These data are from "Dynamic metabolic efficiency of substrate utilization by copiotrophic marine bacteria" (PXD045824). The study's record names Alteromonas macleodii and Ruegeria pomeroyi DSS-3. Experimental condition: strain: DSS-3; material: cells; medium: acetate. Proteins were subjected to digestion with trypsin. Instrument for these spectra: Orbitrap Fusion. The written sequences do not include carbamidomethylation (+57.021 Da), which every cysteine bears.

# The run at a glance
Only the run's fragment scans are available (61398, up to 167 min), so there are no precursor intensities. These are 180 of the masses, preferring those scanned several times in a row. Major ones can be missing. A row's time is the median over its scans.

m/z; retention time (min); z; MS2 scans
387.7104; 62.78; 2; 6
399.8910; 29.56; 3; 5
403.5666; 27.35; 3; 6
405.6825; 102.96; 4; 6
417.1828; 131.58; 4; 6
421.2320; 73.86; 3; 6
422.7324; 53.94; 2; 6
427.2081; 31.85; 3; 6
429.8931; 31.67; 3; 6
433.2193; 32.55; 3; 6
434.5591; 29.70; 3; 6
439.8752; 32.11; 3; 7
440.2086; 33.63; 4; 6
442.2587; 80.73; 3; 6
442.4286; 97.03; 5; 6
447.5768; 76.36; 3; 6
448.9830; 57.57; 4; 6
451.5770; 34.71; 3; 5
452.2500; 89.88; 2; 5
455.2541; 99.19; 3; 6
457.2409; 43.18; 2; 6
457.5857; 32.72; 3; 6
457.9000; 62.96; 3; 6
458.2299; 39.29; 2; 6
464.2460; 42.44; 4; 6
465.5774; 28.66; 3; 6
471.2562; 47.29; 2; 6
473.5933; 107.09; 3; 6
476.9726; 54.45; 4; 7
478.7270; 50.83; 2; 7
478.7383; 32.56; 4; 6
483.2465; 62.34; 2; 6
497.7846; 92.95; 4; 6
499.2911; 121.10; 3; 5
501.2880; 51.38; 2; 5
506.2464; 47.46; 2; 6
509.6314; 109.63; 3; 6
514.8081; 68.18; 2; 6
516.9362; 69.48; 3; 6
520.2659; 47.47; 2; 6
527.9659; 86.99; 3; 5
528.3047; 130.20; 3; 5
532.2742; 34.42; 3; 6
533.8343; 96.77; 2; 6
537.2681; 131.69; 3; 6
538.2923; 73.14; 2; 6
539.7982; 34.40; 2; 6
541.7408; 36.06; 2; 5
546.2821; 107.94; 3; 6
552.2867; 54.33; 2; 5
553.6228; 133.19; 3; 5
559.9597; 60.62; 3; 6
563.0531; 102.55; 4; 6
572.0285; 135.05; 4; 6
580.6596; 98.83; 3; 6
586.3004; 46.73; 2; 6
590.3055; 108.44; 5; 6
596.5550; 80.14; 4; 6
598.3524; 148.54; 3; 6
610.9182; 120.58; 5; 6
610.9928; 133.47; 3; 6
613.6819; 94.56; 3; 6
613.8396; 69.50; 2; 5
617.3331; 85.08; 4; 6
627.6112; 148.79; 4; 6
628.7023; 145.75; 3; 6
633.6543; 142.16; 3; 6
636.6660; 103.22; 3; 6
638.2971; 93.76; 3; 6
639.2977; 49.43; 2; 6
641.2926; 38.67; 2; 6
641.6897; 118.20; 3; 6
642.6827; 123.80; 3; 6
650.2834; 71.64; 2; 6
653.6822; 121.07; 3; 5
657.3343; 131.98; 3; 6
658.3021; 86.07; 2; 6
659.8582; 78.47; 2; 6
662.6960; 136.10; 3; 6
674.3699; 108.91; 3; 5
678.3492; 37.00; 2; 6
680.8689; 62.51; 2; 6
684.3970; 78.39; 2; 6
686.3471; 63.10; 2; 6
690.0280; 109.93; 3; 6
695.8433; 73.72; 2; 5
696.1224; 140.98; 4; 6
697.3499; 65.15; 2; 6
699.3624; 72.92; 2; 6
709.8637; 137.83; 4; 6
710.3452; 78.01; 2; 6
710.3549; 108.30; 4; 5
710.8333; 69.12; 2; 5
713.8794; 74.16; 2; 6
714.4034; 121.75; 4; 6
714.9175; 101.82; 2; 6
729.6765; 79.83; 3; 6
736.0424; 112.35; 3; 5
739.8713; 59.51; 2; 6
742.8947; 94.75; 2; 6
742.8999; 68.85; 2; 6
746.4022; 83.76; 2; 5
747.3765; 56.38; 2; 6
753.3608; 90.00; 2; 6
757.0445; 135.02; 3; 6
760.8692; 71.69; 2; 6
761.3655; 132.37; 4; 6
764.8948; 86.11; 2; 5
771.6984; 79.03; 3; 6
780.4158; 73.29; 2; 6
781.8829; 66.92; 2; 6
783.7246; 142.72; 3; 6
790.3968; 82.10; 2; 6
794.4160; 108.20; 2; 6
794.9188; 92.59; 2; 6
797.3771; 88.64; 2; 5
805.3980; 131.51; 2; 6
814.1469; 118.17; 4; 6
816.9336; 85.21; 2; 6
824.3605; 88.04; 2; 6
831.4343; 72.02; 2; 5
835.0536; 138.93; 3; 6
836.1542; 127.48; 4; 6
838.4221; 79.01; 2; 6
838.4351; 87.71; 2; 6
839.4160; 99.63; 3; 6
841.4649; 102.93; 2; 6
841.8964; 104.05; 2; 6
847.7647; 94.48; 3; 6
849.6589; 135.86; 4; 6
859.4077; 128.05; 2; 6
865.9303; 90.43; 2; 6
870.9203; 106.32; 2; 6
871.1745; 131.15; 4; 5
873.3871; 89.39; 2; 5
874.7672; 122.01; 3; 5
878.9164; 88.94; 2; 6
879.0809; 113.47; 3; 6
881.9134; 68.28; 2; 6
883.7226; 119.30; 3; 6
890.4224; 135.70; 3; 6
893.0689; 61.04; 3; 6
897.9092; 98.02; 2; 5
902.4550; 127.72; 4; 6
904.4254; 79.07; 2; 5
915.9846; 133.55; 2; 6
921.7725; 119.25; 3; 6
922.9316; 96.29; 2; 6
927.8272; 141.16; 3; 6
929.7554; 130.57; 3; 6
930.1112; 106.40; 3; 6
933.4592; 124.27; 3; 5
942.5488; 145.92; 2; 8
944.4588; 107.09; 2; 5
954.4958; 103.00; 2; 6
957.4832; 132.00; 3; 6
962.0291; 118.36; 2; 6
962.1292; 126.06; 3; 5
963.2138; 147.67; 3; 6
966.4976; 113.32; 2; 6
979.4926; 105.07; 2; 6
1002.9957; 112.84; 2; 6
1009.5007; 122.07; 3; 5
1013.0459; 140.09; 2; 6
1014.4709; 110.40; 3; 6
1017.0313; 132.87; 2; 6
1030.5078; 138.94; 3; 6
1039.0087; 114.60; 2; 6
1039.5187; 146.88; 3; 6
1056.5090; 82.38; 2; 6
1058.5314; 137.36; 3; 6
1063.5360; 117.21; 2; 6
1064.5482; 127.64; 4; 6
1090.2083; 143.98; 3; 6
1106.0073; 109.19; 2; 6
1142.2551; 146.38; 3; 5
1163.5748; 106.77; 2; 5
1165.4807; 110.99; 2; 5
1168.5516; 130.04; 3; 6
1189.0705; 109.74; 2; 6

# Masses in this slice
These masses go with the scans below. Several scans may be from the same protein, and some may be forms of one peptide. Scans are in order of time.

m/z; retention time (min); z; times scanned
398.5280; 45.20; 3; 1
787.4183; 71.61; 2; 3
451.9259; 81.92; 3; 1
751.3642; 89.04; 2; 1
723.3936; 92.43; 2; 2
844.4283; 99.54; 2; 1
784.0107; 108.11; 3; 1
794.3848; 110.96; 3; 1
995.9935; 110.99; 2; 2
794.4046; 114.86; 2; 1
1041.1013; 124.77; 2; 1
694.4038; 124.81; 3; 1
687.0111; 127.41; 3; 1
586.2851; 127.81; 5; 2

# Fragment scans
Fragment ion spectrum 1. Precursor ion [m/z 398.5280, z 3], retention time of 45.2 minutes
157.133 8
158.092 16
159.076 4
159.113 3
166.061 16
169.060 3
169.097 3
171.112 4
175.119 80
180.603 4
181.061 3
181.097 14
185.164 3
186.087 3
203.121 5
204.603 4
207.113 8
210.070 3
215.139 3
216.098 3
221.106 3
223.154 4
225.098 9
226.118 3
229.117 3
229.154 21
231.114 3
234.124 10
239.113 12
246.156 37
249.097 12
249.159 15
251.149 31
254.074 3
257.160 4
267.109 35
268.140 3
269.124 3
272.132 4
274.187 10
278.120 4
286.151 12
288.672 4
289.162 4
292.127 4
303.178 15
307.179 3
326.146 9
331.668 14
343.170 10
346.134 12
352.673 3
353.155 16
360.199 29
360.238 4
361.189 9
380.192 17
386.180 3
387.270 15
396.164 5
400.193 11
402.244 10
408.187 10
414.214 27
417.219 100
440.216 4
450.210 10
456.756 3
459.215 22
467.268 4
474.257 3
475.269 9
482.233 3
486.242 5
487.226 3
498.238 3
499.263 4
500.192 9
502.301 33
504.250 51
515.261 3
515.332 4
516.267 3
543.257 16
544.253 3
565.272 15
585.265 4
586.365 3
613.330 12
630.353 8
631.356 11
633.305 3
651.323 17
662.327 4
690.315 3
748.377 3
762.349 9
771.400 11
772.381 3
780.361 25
Possible identities:
#1 YIHEFSGGQR (confidence 99%)
Source protein: Peptide/opine/nickel uptake family ABC transporter, ATP-binding protein (SPO0098, Q5LWP9)
Annotated peaks:
mz,ion
158.092,y1-NH3
175.119,y1
180.603,y3++
186.087,int(GQ)
223.154,int(IH-CO)
239.113,int(HE-CO)
249.097,int(HE-H2O)
249.159,a2
251.149,int(IH)
267.109,int(HE)
272.132,b4++
286.151,y2-NH3
292.127,int(FSG)
303.178,y2
343.170,y3-NH3
360.199,y3
380.192,int(IHE)
400.193,y4-NH3
414.214,b3
417.219,y4
450.210,y8-H2O++
459.215,y8++
486.242,y5-H2O
487.226,y5-NH3
504.250,y5
515.261,a4
543.257,b4
633.305,y6-H2O
651.323,y6
762.349,y7-H2O
780.361,y7

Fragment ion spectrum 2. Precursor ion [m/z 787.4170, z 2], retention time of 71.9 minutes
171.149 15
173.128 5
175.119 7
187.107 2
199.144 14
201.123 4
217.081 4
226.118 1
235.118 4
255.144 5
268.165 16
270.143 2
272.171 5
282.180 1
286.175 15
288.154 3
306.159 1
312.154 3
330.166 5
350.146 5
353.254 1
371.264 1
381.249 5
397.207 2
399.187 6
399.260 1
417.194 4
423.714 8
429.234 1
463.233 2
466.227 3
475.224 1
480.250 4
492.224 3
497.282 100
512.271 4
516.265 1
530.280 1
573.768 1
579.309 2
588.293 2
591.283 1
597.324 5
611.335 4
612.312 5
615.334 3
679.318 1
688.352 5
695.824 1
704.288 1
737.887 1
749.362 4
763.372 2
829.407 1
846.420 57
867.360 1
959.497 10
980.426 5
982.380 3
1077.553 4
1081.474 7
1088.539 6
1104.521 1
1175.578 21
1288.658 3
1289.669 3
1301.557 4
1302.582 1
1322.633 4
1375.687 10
Possible identities: unassigned

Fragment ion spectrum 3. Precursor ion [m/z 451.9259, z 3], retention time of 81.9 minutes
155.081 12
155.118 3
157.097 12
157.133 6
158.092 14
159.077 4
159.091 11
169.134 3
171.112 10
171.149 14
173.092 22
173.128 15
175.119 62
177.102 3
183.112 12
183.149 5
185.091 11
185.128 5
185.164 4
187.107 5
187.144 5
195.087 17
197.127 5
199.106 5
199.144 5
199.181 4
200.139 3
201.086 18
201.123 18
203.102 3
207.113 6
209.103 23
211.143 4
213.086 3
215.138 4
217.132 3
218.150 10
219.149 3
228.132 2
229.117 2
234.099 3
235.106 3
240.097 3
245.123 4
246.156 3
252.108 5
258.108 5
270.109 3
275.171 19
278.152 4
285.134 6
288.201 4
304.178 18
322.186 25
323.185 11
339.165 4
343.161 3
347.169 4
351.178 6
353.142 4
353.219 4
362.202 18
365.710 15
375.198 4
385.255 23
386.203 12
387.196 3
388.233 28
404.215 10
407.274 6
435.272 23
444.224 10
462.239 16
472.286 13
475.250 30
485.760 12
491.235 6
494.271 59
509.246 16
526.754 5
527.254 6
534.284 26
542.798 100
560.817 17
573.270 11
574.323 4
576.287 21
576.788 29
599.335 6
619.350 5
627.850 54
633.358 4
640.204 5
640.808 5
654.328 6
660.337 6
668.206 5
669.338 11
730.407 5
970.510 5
Possible identities:
#1 VGLPPDRFPLSR (confidence 99%)
Source protein: Peptide/opine/nickel uptake family ABC transporter, ATP-binding protein (SPO0098, Q5LWP9)
Annotated peaks:
mz,ion
157.097,b2
158.092,y1-NH3
175.119,y1
228.132,y4-NH3++
245.123,y2-NH3
362.202,y9+++
388.233,y6++
472.286,y4
485.760,y8-NH3++
494.271,y8++
534.284,y9-NH3++
542.798,y9++
599.335,y10++
619.350,y5
627.850,y11++
970.510,y8-NH3

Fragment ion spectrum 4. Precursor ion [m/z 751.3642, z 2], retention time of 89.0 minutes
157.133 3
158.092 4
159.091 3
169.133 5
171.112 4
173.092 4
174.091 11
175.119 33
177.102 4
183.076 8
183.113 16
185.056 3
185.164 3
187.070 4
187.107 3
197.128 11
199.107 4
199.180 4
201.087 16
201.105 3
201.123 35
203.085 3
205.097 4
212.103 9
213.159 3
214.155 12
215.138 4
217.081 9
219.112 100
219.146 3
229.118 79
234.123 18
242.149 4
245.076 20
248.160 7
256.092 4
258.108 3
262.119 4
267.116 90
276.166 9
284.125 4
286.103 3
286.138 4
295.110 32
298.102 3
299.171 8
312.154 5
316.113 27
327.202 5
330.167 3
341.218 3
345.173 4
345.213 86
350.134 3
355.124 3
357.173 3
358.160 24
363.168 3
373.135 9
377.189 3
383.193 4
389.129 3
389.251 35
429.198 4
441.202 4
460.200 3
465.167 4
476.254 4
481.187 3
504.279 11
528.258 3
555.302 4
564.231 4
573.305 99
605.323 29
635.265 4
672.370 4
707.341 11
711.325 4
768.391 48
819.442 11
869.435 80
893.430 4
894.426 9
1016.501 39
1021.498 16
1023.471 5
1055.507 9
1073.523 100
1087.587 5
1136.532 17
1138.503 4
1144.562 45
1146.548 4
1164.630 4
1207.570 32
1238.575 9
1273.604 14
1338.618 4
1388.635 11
Possible identities:
#1 LDEAGFTYTDITR (confidence 99%)
Source protein: L-threonine dehydratase (ilvA, Q5LWG1)
Annotated peaks:
mz,ion
158.092,y1-NH3
173.092,int(EA-CO)
175.119,y1
177.102,int(GF-CO)
183.076,int(EA-H2O)
197.128,int(IT-H2O)
201.087,int(EA)
201.123,a2
205.097,int(GF)
215.138,int(IT)
217.081,int(TD)
229.118,b2
245.076,int(DE)
258.108,int(EAG)
276.166,y2
298.102,int(DEA-H2O)
316.113,int(DEA)
330.167,a3
358.160,b3
373.135,int(DEAG)
389.251,y3
429.198,b4
504.279,y4
528.258,y9-H2O++
605.323,y5
768.391,y6
869.435,y7
1016.501,y8
1055.507,y9-H2O
1073.523,y9
1144.562,y10
1273.604,y11
1388.635,y12
Probable second peptide in the scan: YMADSDFVPMPTK (2+, m/z 751.33): y2 248.160, b2 295.110, y3 345.213, y4 476.254, y5 573.305, y6 672.370, y7 819.442, y9 1021.498, y10 1136.532, y11 1207.570

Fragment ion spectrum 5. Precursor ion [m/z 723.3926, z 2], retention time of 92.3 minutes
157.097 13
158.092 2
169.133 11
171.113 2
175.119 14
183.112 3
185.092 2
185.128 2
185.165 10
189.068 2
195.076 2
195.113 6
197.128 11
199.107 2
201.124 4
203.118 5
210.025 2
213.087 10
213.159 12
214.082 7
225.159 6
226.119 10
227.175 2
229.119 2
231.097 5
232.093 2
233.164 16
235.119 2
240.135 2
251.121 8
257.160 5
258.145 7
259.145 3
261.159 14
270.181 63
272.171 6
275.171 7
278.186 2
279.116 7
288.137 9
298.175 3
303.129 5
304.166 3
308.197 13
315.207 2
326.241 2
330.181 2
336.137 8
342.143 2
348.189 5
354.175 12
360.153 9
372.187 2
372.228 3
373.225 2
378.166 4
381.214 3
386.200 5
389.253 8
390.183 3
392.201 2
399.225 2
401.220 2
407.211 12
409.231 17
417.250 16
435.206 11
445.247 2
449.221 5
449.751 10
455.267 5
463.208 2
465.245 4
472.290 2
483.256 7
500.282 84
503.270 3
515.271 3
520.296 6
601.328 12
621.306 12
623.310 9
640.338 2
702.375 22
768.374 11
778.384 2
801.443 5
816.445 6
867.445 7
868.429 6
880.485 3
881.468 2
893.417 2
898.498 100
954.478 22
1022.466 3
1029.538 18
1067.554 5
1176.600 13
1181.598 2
Possible identities:
#1 GVIFMPVTTPQQK (confidence 99%)
Source protein: L-threonine dehydratase (ilvA, Q5LWG1)
Annotated peaks:
mz,ion
157.097,b2
169.133,int(PV-CO)
171.113,int(TP-CO)
183.112,int(VT-H2O)
185.165,int(VI-CO)
197.128,int(PV)
199.107,int(TP)
201.124,int(VT)
213.159,int(VI)
226.119,int(PQ)
233.164,int(IF-CO)
251.121,int(FM-CO)
257.160,y2-H2O
258.145,y2-NH3
261.159,int(IF)
270.181,b3
275.171,y2
279.116,int(FM)
298.175,int(PVT)
354.175,int(PQQ)
386.200,y3-NH3
389.253,a4
392.201,int(IFM)
399.225,int(PVTT)
401.220,y7++
417.250,b4
449.751,y8++
483.256,y4-NH3
500.282,y4
515.271,y9++
601.328,y5
702.375,y6
801.443,y7
880.485,y8-H2O
881.468,y8-NH3
898.498,y8
1029.538,y9
1176.600,y10
Probable second peptide in the scan: SSGALVGLYQDGKTEMAPHMPTSEAALK (4+, m/z 723.10): b3 232.093, b4 303.129, y8 816.445, y11 1181.598

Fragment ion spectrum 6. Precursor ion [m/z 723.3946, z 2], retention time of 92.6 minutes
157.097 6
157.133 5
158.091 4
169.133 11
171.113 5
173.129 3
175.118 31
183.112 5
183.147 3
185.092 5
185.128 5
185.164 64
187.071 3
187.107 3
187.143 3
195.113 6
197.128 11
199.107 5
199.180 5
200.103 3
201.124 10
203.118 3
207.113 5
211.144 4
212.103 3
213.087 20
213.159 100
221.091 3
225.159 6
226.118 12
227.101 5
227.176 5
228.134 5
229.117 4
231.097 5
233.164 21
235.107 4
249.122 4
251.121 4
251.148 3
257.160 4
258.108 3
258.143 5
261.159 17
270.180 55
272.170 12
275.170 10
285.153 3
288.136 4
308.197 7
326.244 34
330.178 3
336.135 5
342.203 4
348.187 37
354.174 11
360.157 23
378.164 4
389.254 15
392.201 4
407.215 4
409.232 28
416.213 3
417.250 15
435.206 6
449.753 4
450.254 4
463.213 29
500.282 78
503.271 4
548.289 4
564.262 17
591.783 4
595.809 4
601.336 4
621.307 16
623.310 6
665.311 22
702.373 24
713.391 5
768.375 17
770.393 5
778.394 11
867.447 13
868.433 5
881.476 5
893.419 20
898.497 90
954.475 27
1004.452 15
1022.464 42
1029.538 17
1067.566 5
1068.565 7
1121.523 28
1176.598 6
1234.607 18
The same precursor as scan 5 and at about the same time. The peaks in common include that scan's b4, y2, y4, y6, y8, y8++, y9 and y10.
Possible identities:
#1 GVIFMPVTTPQQK (confidence 99%)
Source protein: L-threonine dehydratase (ilvA, Q5LWG1)
Annotated peaks:
mz,ion
157.097,b2
257.160,y2-H2O
258.143,y2-NH3
270.180,b3
275.170,y2
354.174,int(PQQ)
389.254,a4
392.201,int(IFM)
417.250,b4
449.753,y8++
450.254,y8++ isotope
500.282,y4
548.289,b5
702.373,y6
881.476,y8-NH3
898.497,y8
1029.538,y9
1176.598,y10

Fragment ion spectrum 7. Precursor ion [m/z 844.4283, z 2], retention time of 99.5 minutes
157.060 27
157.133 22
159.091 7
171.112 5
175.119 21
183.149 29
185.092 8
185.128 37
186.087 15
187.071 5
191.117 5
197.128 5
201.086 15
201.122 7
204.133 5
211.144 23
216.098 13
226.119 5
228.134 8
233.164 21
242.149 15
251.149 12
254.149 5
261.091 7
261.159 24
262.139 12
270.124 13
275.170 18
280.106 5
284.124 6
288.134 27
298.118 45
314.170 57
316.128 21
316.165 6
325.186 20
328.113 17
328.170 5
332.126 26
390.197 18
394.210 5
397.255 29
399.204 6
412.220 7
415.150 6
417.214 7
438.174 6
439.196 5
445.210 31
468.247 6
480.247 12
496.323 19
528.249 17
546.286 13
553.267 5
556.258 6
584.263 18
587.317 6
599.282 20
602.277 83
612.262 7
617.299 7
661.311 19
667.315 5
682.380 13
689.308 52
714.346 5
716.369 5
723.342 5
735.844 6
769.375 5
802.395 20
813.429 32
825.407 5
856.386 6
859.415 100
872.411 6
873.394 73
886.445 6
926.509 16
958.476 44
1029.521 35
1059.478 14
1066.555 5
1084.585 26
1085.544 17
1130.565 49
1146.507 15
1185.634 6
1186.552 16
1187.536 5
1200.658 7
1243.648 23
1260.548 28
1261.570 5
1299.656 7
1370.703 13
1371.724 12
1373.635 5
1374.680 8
Possible identities:
#1 IAEMLTAVGLSPDDAGK (confidence 99%)
Source protein: Peptide/opine/nickel uptake family ABC transporter, ATP-binding protein (SPO0098, Q5LWP9)
Annotated peaks:
mz,ion
157.133,a2
185.128,b2
204.133,y2
228.134,int(AVG)
275.170,y3
314.170,b3
328.113,int(PDD)
332.126,int(AEM)
390.197,y4
417.214,a4
445.210,b4
584.263,y6-H2O
602.277,y6
689.308,y7
802.395,y8
859.415,y9
958.476,y10
1029.521,y11
1130.565,y12
1243.648,y13
1374.680,y14

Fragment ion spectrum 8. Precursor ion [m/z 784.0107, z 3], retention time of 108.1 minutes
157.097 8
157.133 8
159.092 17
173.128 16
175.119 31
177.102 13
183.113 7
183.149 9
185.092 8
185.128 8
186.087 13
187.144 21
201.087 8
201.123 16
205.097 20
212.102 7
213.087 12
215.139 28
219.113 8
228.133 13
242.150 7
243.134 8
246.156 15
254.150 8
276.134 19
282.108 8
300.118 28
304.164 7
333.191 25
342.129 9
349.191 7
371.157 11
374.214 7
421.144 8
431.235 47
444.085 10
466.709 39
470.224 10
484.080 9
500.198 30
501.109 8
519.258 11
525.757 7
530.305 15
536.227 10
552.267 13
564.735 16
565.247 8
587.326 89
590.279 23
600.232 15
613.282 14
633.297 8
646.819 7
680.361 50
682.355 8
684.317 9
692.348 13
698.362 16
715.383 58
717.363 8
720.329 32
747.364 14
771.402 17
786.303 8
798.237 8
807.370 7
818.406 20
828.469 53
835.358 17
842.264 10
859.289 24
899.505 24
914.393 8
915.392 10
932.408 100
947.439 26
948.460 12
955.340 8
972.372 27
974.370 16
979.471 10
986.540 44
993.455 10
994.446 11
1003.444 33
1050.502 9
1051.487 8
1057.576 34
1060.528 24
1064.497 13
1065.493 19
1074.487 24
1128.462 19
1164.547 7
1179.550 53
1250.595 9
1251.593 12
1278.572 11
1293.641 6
Possible identities: not identified
A peptide near this m/z would explain some peaks: KPEDPIPSDAEIASALQGVGQAR (3+, m/z 783.74): y1 175.119, y2 246.156, y3 374.214, y4 431.235, b4 470.224, y5 530.305, y6 587.326, b6 680.361, y7 715.383, y8 828.469, y9 899.505, b9 979.471, y10 986.540, y11 1057.576, b11 1179.550

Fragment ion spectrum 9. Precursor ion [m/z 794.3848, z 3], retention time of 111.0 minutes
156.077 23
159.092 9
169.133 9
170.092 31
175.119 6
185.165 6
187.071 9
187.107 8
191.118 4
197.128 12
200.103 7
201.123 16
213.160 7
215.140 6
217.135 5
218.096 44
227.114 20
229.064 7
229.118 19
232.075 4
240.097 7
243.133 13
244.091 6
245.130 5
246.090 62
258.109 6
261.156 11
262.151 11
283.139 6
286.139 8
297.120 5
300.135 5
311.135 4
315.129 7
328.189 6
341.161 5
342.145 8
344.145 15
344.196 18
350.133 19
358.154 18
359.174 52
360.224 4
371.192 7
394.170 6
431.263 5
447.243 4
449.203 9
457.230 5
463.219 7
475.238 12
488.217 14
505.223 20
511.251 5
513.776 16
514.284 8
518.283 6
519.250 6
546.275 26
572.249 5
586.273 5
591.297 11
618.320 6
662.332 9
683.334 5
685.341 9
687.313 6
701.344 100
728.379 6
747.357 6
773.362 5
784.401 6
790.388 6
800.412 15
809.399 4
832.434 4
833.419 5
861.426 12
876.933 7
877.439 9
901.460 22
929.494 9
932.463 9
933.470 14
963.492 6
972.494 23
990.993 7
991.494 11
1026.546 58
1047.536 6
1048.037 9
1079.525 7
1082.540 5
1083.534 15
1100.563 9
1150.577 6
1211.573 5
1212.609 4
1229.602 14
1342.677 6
Possible identities: unidentified
A peptide near this m/z would explain some peaks: NMLEQATVPVFMAH (2+, m/z 794.38): y1 156.077, y2 227.114, b2 246.090, y3 358.154, b3 359.174, b4 488.217, y4 505.223, b6 687.313, y6 701.344, y7 800.412, y8 901.460, y9 972.494, y10 1100.563, y11 1229.602, y12 1342.677

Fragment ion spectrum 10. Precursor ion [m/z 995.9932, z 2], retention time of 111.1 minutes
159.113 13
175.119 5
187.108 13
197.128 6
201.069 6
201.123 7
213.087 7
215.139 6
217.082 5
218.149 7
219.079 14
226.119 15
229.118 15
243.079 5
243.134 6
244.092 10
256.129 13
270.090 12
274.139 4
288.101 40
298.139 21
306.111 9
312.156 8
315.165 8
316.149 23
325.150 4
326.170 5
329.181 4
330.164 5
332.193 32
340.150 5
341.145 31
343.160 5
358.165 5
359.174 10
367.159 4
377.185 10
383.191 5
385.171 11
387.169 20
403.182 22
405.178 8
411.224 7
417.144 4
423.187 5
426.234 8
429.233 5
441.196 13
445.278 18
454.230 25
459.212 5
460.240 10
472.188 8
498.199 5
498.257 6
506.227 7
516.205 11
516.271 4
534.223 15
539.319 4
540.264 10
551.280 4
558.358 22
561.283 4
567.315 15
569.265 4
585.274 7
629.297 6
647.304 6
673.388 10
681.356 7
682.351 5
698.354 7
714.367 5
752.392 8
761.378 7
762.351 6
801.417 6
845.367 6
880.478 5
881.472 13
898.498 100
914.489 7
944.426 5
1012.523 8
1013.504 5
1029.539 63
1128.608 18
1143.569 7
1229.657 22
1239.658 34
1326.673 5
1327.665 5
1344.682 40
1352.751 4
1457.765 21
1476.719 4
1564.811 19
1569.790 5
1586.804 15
Possible identities: none found

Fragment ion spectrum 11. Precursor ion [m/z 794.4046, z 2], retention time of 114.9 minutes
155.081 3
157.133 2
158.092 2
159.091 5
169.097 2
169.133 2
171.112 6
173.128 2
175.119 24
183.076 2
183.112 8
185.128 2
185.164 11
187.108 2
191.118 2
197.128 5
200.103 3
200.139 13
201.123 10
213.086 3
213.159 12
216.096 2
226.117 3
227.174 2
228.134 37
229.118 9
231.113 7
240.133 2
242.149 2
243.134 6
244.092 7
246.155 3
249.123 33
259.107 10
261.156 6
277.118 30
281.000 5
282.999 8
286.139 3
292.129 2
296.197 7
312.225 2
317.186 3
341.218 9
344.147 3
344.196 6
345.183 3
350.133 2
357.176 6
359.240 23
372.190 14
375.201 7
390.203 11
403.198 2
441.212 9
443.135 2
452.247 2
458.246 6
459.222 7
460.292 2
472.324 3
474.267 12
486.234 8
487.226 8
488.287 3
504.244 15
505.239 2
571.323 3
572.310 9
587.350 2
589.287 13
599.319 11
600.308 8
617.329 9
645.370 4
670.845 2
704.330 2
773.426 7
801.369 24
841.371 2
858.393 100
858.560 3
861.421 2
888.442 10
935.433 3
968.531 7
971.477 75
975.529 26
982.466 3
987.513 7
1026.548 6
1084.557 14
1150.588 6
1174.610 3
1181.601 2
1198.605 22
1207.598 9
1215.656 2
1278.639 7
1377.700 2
Possible identities:
#1 EFLNILGPDDDIAR (confidence 99%)
Source protein: L-threonine dehydratase (ilvA, Q5LWG1)
Annotated peaks:
mz,ion
155.081,int(GP)
157.133,int(IA-CO)
158.092,y1-NH3
171.112,int(LG)
175.119,y1
185.128,int(IA)
200.139,int(LN-CO)
201.123,int(DI-CO)
213.086,int(PD)
227.174,int(IL)
228.134,int(LN)
229.118,int(DI)
246.155,y2
249.123,a2
259.107,b2-H2O
277.118,b2
341.218,int(LNI)
344.147,int(DDI)
359.240,y3
372.190,b3-H2O
375.201,int(FLN)
390.203,b3
474.267,y4
488.287,int(FLNI)
504.244,b4
589.287,y5
599.319,b5-H2O
600.308,b5-NH3
617.329,b5
801.369,y7
841.371,y8-NH3
858.393,y8
971.477,y9
1084.557,y10
1198.605,y11

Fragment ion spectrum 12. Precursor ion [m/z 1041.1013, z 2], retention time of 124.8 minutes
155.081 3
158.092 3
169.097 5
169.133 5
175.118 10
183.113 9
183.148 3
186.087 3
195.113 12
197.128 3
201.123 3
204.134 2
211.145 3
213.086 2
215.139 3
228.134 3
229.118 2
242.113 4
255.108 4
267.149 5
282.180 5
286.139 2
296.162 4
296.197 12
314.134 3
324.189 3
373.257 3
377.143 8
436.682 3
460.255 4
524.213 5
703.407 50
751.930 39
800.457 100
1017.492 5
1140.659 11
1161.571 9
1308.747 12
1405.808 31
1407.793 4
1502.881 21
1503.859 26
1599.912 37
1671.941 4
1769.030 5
Possible identities:
#1 VTLPAPPPPAPLLEVSEVVR (confidence 90%)
Source protein: Peptide/opine/nickel uptake family ABC transporter, ATP-binding protein (SPO0098, Q5LWP9)
Annotated peaks:
mz,ion
158.092,y1-NH3
169.097,int(PA)
175.118,y1
183.113,b2-H2O
183.148,int(LP-CO)
195.113,int(PP)
197.128,int(TL-H2O)
201.123,b2
211.145,int(LP)
215.139,int(TL)
229.118,int(EV)
282.180,int(LPA)
296.197,b3-H2O
373.257,y3
460.255,int(PAPPP)
703.407,y13++
751.930,y14++
800.457,y15++
1140.659,y10
1308.747,y12
1405.808,y13
1599.912,y15

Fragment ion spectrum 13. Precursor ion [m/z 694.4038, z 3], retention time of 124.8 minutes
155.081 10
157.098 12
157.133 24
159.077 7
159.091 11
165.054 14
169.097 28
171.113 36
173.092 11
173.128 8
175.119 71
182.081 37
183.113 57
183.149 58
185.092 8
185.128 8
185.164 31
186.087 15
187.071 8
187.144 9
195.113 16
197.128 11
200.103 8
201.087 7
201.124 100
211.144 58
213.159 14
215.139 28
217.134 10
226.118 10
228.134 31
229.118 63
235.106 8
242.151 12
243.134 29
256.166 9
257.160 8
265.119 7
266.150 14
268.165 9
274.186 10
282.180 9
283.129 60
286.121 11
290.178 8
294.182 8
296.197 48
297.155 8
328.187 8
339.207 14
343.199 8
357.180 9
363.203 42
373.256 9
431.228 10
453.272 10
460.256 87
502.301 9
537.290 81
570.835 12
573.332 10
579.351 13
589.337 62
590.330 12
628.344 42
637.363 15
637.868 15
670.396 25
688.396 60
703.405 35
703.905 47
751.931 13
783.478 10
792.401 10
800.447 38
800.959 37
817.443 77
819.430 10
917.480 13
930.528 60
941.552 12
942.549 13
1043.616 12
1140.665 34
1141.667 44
The same neutral mass as scan 12, at another charge and at about the same time. Shared peaks include scan 12's b2, y1, y3, y10, y13++, y14++ and y15++.
Possible identities:
#1 VTLPAPPPPAPLLEVSEVVR (confidence 99%)
Source protein: Peptide/opine/nickel uptake family ABC transporter, ATP-binding protein (SPO0098, Q5LWP9)
Annotated peaks:
mz,ion
173.128,a2
175.119,y1
183.113,b2-H2O
201.124,b2
257.160,y2-NH3
266.150,int(PAP)
274.186,y2
282.180,int(LPA)
296.197,b3-H2O
328.187,int(EVV)
363.203,int(PAPP)
373.256,y3
453.272,int(PLLE)
460.256,int(PAPPP)
502.301,y4
570.835,y10++
579.351,b6
589.337,y5
670.396,y6-H2O
688.396,y6
703.405,y13++
703.905,y13++ isotope
751.931,y14++
800.447,y15++
817.443,y7
930.528,y8
941.552,b10
942.549,b10 isotope
1043.616,y9
1140.665,y10
1141.667,y10 isotope

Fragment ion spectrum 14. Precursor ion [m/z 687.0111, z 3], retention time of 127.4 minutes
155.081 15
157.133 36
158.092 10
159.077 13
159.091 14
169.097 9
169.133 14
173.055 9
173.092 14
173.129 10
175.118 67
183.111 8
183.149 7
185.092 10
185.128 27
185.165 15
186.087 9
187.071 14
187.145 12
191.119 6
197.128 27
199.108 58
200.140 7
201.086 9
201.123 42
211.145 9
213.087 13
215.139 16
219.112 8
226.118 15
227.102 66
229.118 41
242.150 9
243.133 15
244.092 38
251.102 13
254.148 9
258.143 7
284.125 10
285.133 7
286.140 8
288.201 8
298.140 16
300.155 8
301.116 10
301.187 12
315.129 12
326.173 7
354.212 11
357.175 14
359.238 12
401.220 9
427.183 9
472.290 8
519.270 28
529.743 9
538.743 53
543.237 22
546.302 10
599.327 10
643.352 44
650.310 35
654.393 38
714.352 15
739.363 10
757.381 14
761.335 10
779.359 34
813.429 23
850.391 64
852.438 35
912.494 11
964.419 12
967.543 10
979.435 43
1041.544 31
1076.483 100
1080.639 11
Possible identities:
#1 LDGQEILTLPEAEMCALR (confidence 98%)
Source protein: Peptide/opine/nickel uptake family ABC transporter, ATP-binding protein (SPO0098, Q5LWP9)
Annotated peaks:
mz,ion
157.133,int(AL-CO)
158.092,y1-NH3
173.055,int(DG)
173.092,int(EA-CO)
175.118,y1
183.149,int(LP-CO)
185.128,int(AL)
186.087,int(GQ)
187.145,int(LT-CO)
197.128,int(LT-H2O)
199.108,int(PE-CO)
201.086,int(EA)
201.123,a2
211.145,int(LP)
215.139,int(LT)
227.102,int(PE)
229.118,b2
243.133,int(EI)
258.143,a3
286.140,b3
288.201,y2
298.140,int(PEA)
301.116,int(DGQ)
315.129,int(GQE)
359.238,y3
427.183,int(PEAE)
519.270,y4
529.743,y9-H2O++
538.743,y9++
543.237,b5
650.310,y5
761.335,y6-H2O
779.359,y6
850.391,y7
852.438,b8-H2O
979.435,y8
1076.483,y9

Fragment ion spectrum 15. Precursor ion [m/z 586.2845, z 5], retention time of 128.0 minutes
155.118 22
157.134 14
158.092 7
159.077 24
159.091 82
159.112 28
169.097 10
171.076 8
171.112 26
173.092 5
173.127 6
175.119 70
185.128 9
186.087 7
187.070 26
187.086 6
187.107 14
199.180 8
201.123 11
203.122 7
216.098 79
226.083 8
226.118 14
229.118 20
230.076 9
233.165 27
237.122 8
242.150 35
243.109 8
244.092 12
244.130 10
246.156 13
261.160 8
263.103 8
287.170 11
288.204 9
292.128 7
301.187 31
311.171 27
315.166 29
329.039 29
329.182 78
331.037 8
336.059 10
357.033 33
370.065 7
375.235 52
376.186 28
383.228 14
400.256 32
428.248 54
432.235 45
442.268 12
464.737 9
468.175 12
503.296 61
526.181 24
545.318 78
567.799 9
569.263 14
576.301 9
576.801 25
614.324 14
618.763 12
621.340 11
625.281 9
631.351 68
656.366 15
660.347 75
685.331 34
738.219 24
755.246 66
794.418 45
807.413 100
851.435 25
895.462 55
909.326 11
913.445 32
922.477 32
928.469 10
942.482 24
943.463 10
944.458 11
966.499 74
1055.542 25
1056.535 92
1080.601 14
Possible identities: none found

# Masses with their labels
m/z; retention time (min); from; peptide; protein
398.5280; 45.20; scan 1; YIHEFSGGQR; Peptide/opine/nickel uptake family ABC transporter, ATP-binding protein (Q5LWP9)
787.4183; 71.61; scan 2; unassigned; -
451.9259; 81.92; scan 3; VGLPPDRFPLSR; Peptide/opine/nickel uptake family ABC transporter, ATP-binding protein (Q5LWP9)
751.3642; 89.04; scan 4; LDEAGFTYTDITR; ilvA
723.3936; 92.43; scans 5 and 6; GVIFMPVTTPQQK; ilvA
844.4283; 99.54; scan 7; IAEMLTAVGLSPDDAGK; Peptide/opine/nickel uptake family ABC transporter, ATP-binding protein (Q5LWP9)
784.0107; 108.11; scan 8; unassigned; -
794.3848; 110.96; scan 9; unassigned; -
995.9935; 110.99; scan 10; unassigned; -
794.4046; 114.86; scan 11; EFLNILGPDDDIAR; ilvA
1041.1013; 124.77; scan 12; VTLPAPPPPAPLLEVSEVVR; Peptide/opine/nickel uptake family ABC transporter, ATP-binding protein (Q5LWP9)
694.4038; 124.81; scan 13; VTLPAPPPPAPLLEVSEVVR; Peptide/opine/nickel uptake family ABC transporter, ATP-binding protein (Q5LWP9)
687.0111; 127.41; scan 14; LDGQEILTLPEAEMCALR; Peptide/opine/nickel uptake family ABC transporter, ATP-binding protein (Q5LWP9)
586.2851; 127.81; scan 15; unassigned; -

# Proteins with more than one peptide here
- Scans 1, 3, 7, 12, 13 and 14: 5 peptides of Peptide/opine/nickel uptake family ABC transporter, ATP-binding protein (SPO0098, Q5LWP9). These scans cover residues 65-82, 133-144, 256-275 and 397-423 of its 532 residues.
- Scans 4, 5, 6 and 11: 3 peptides of L-threonine dehydratase (ilvA, Q5LWG1). These scans cover residues 92-104, 341-354 and 387-399 of its 408 residues.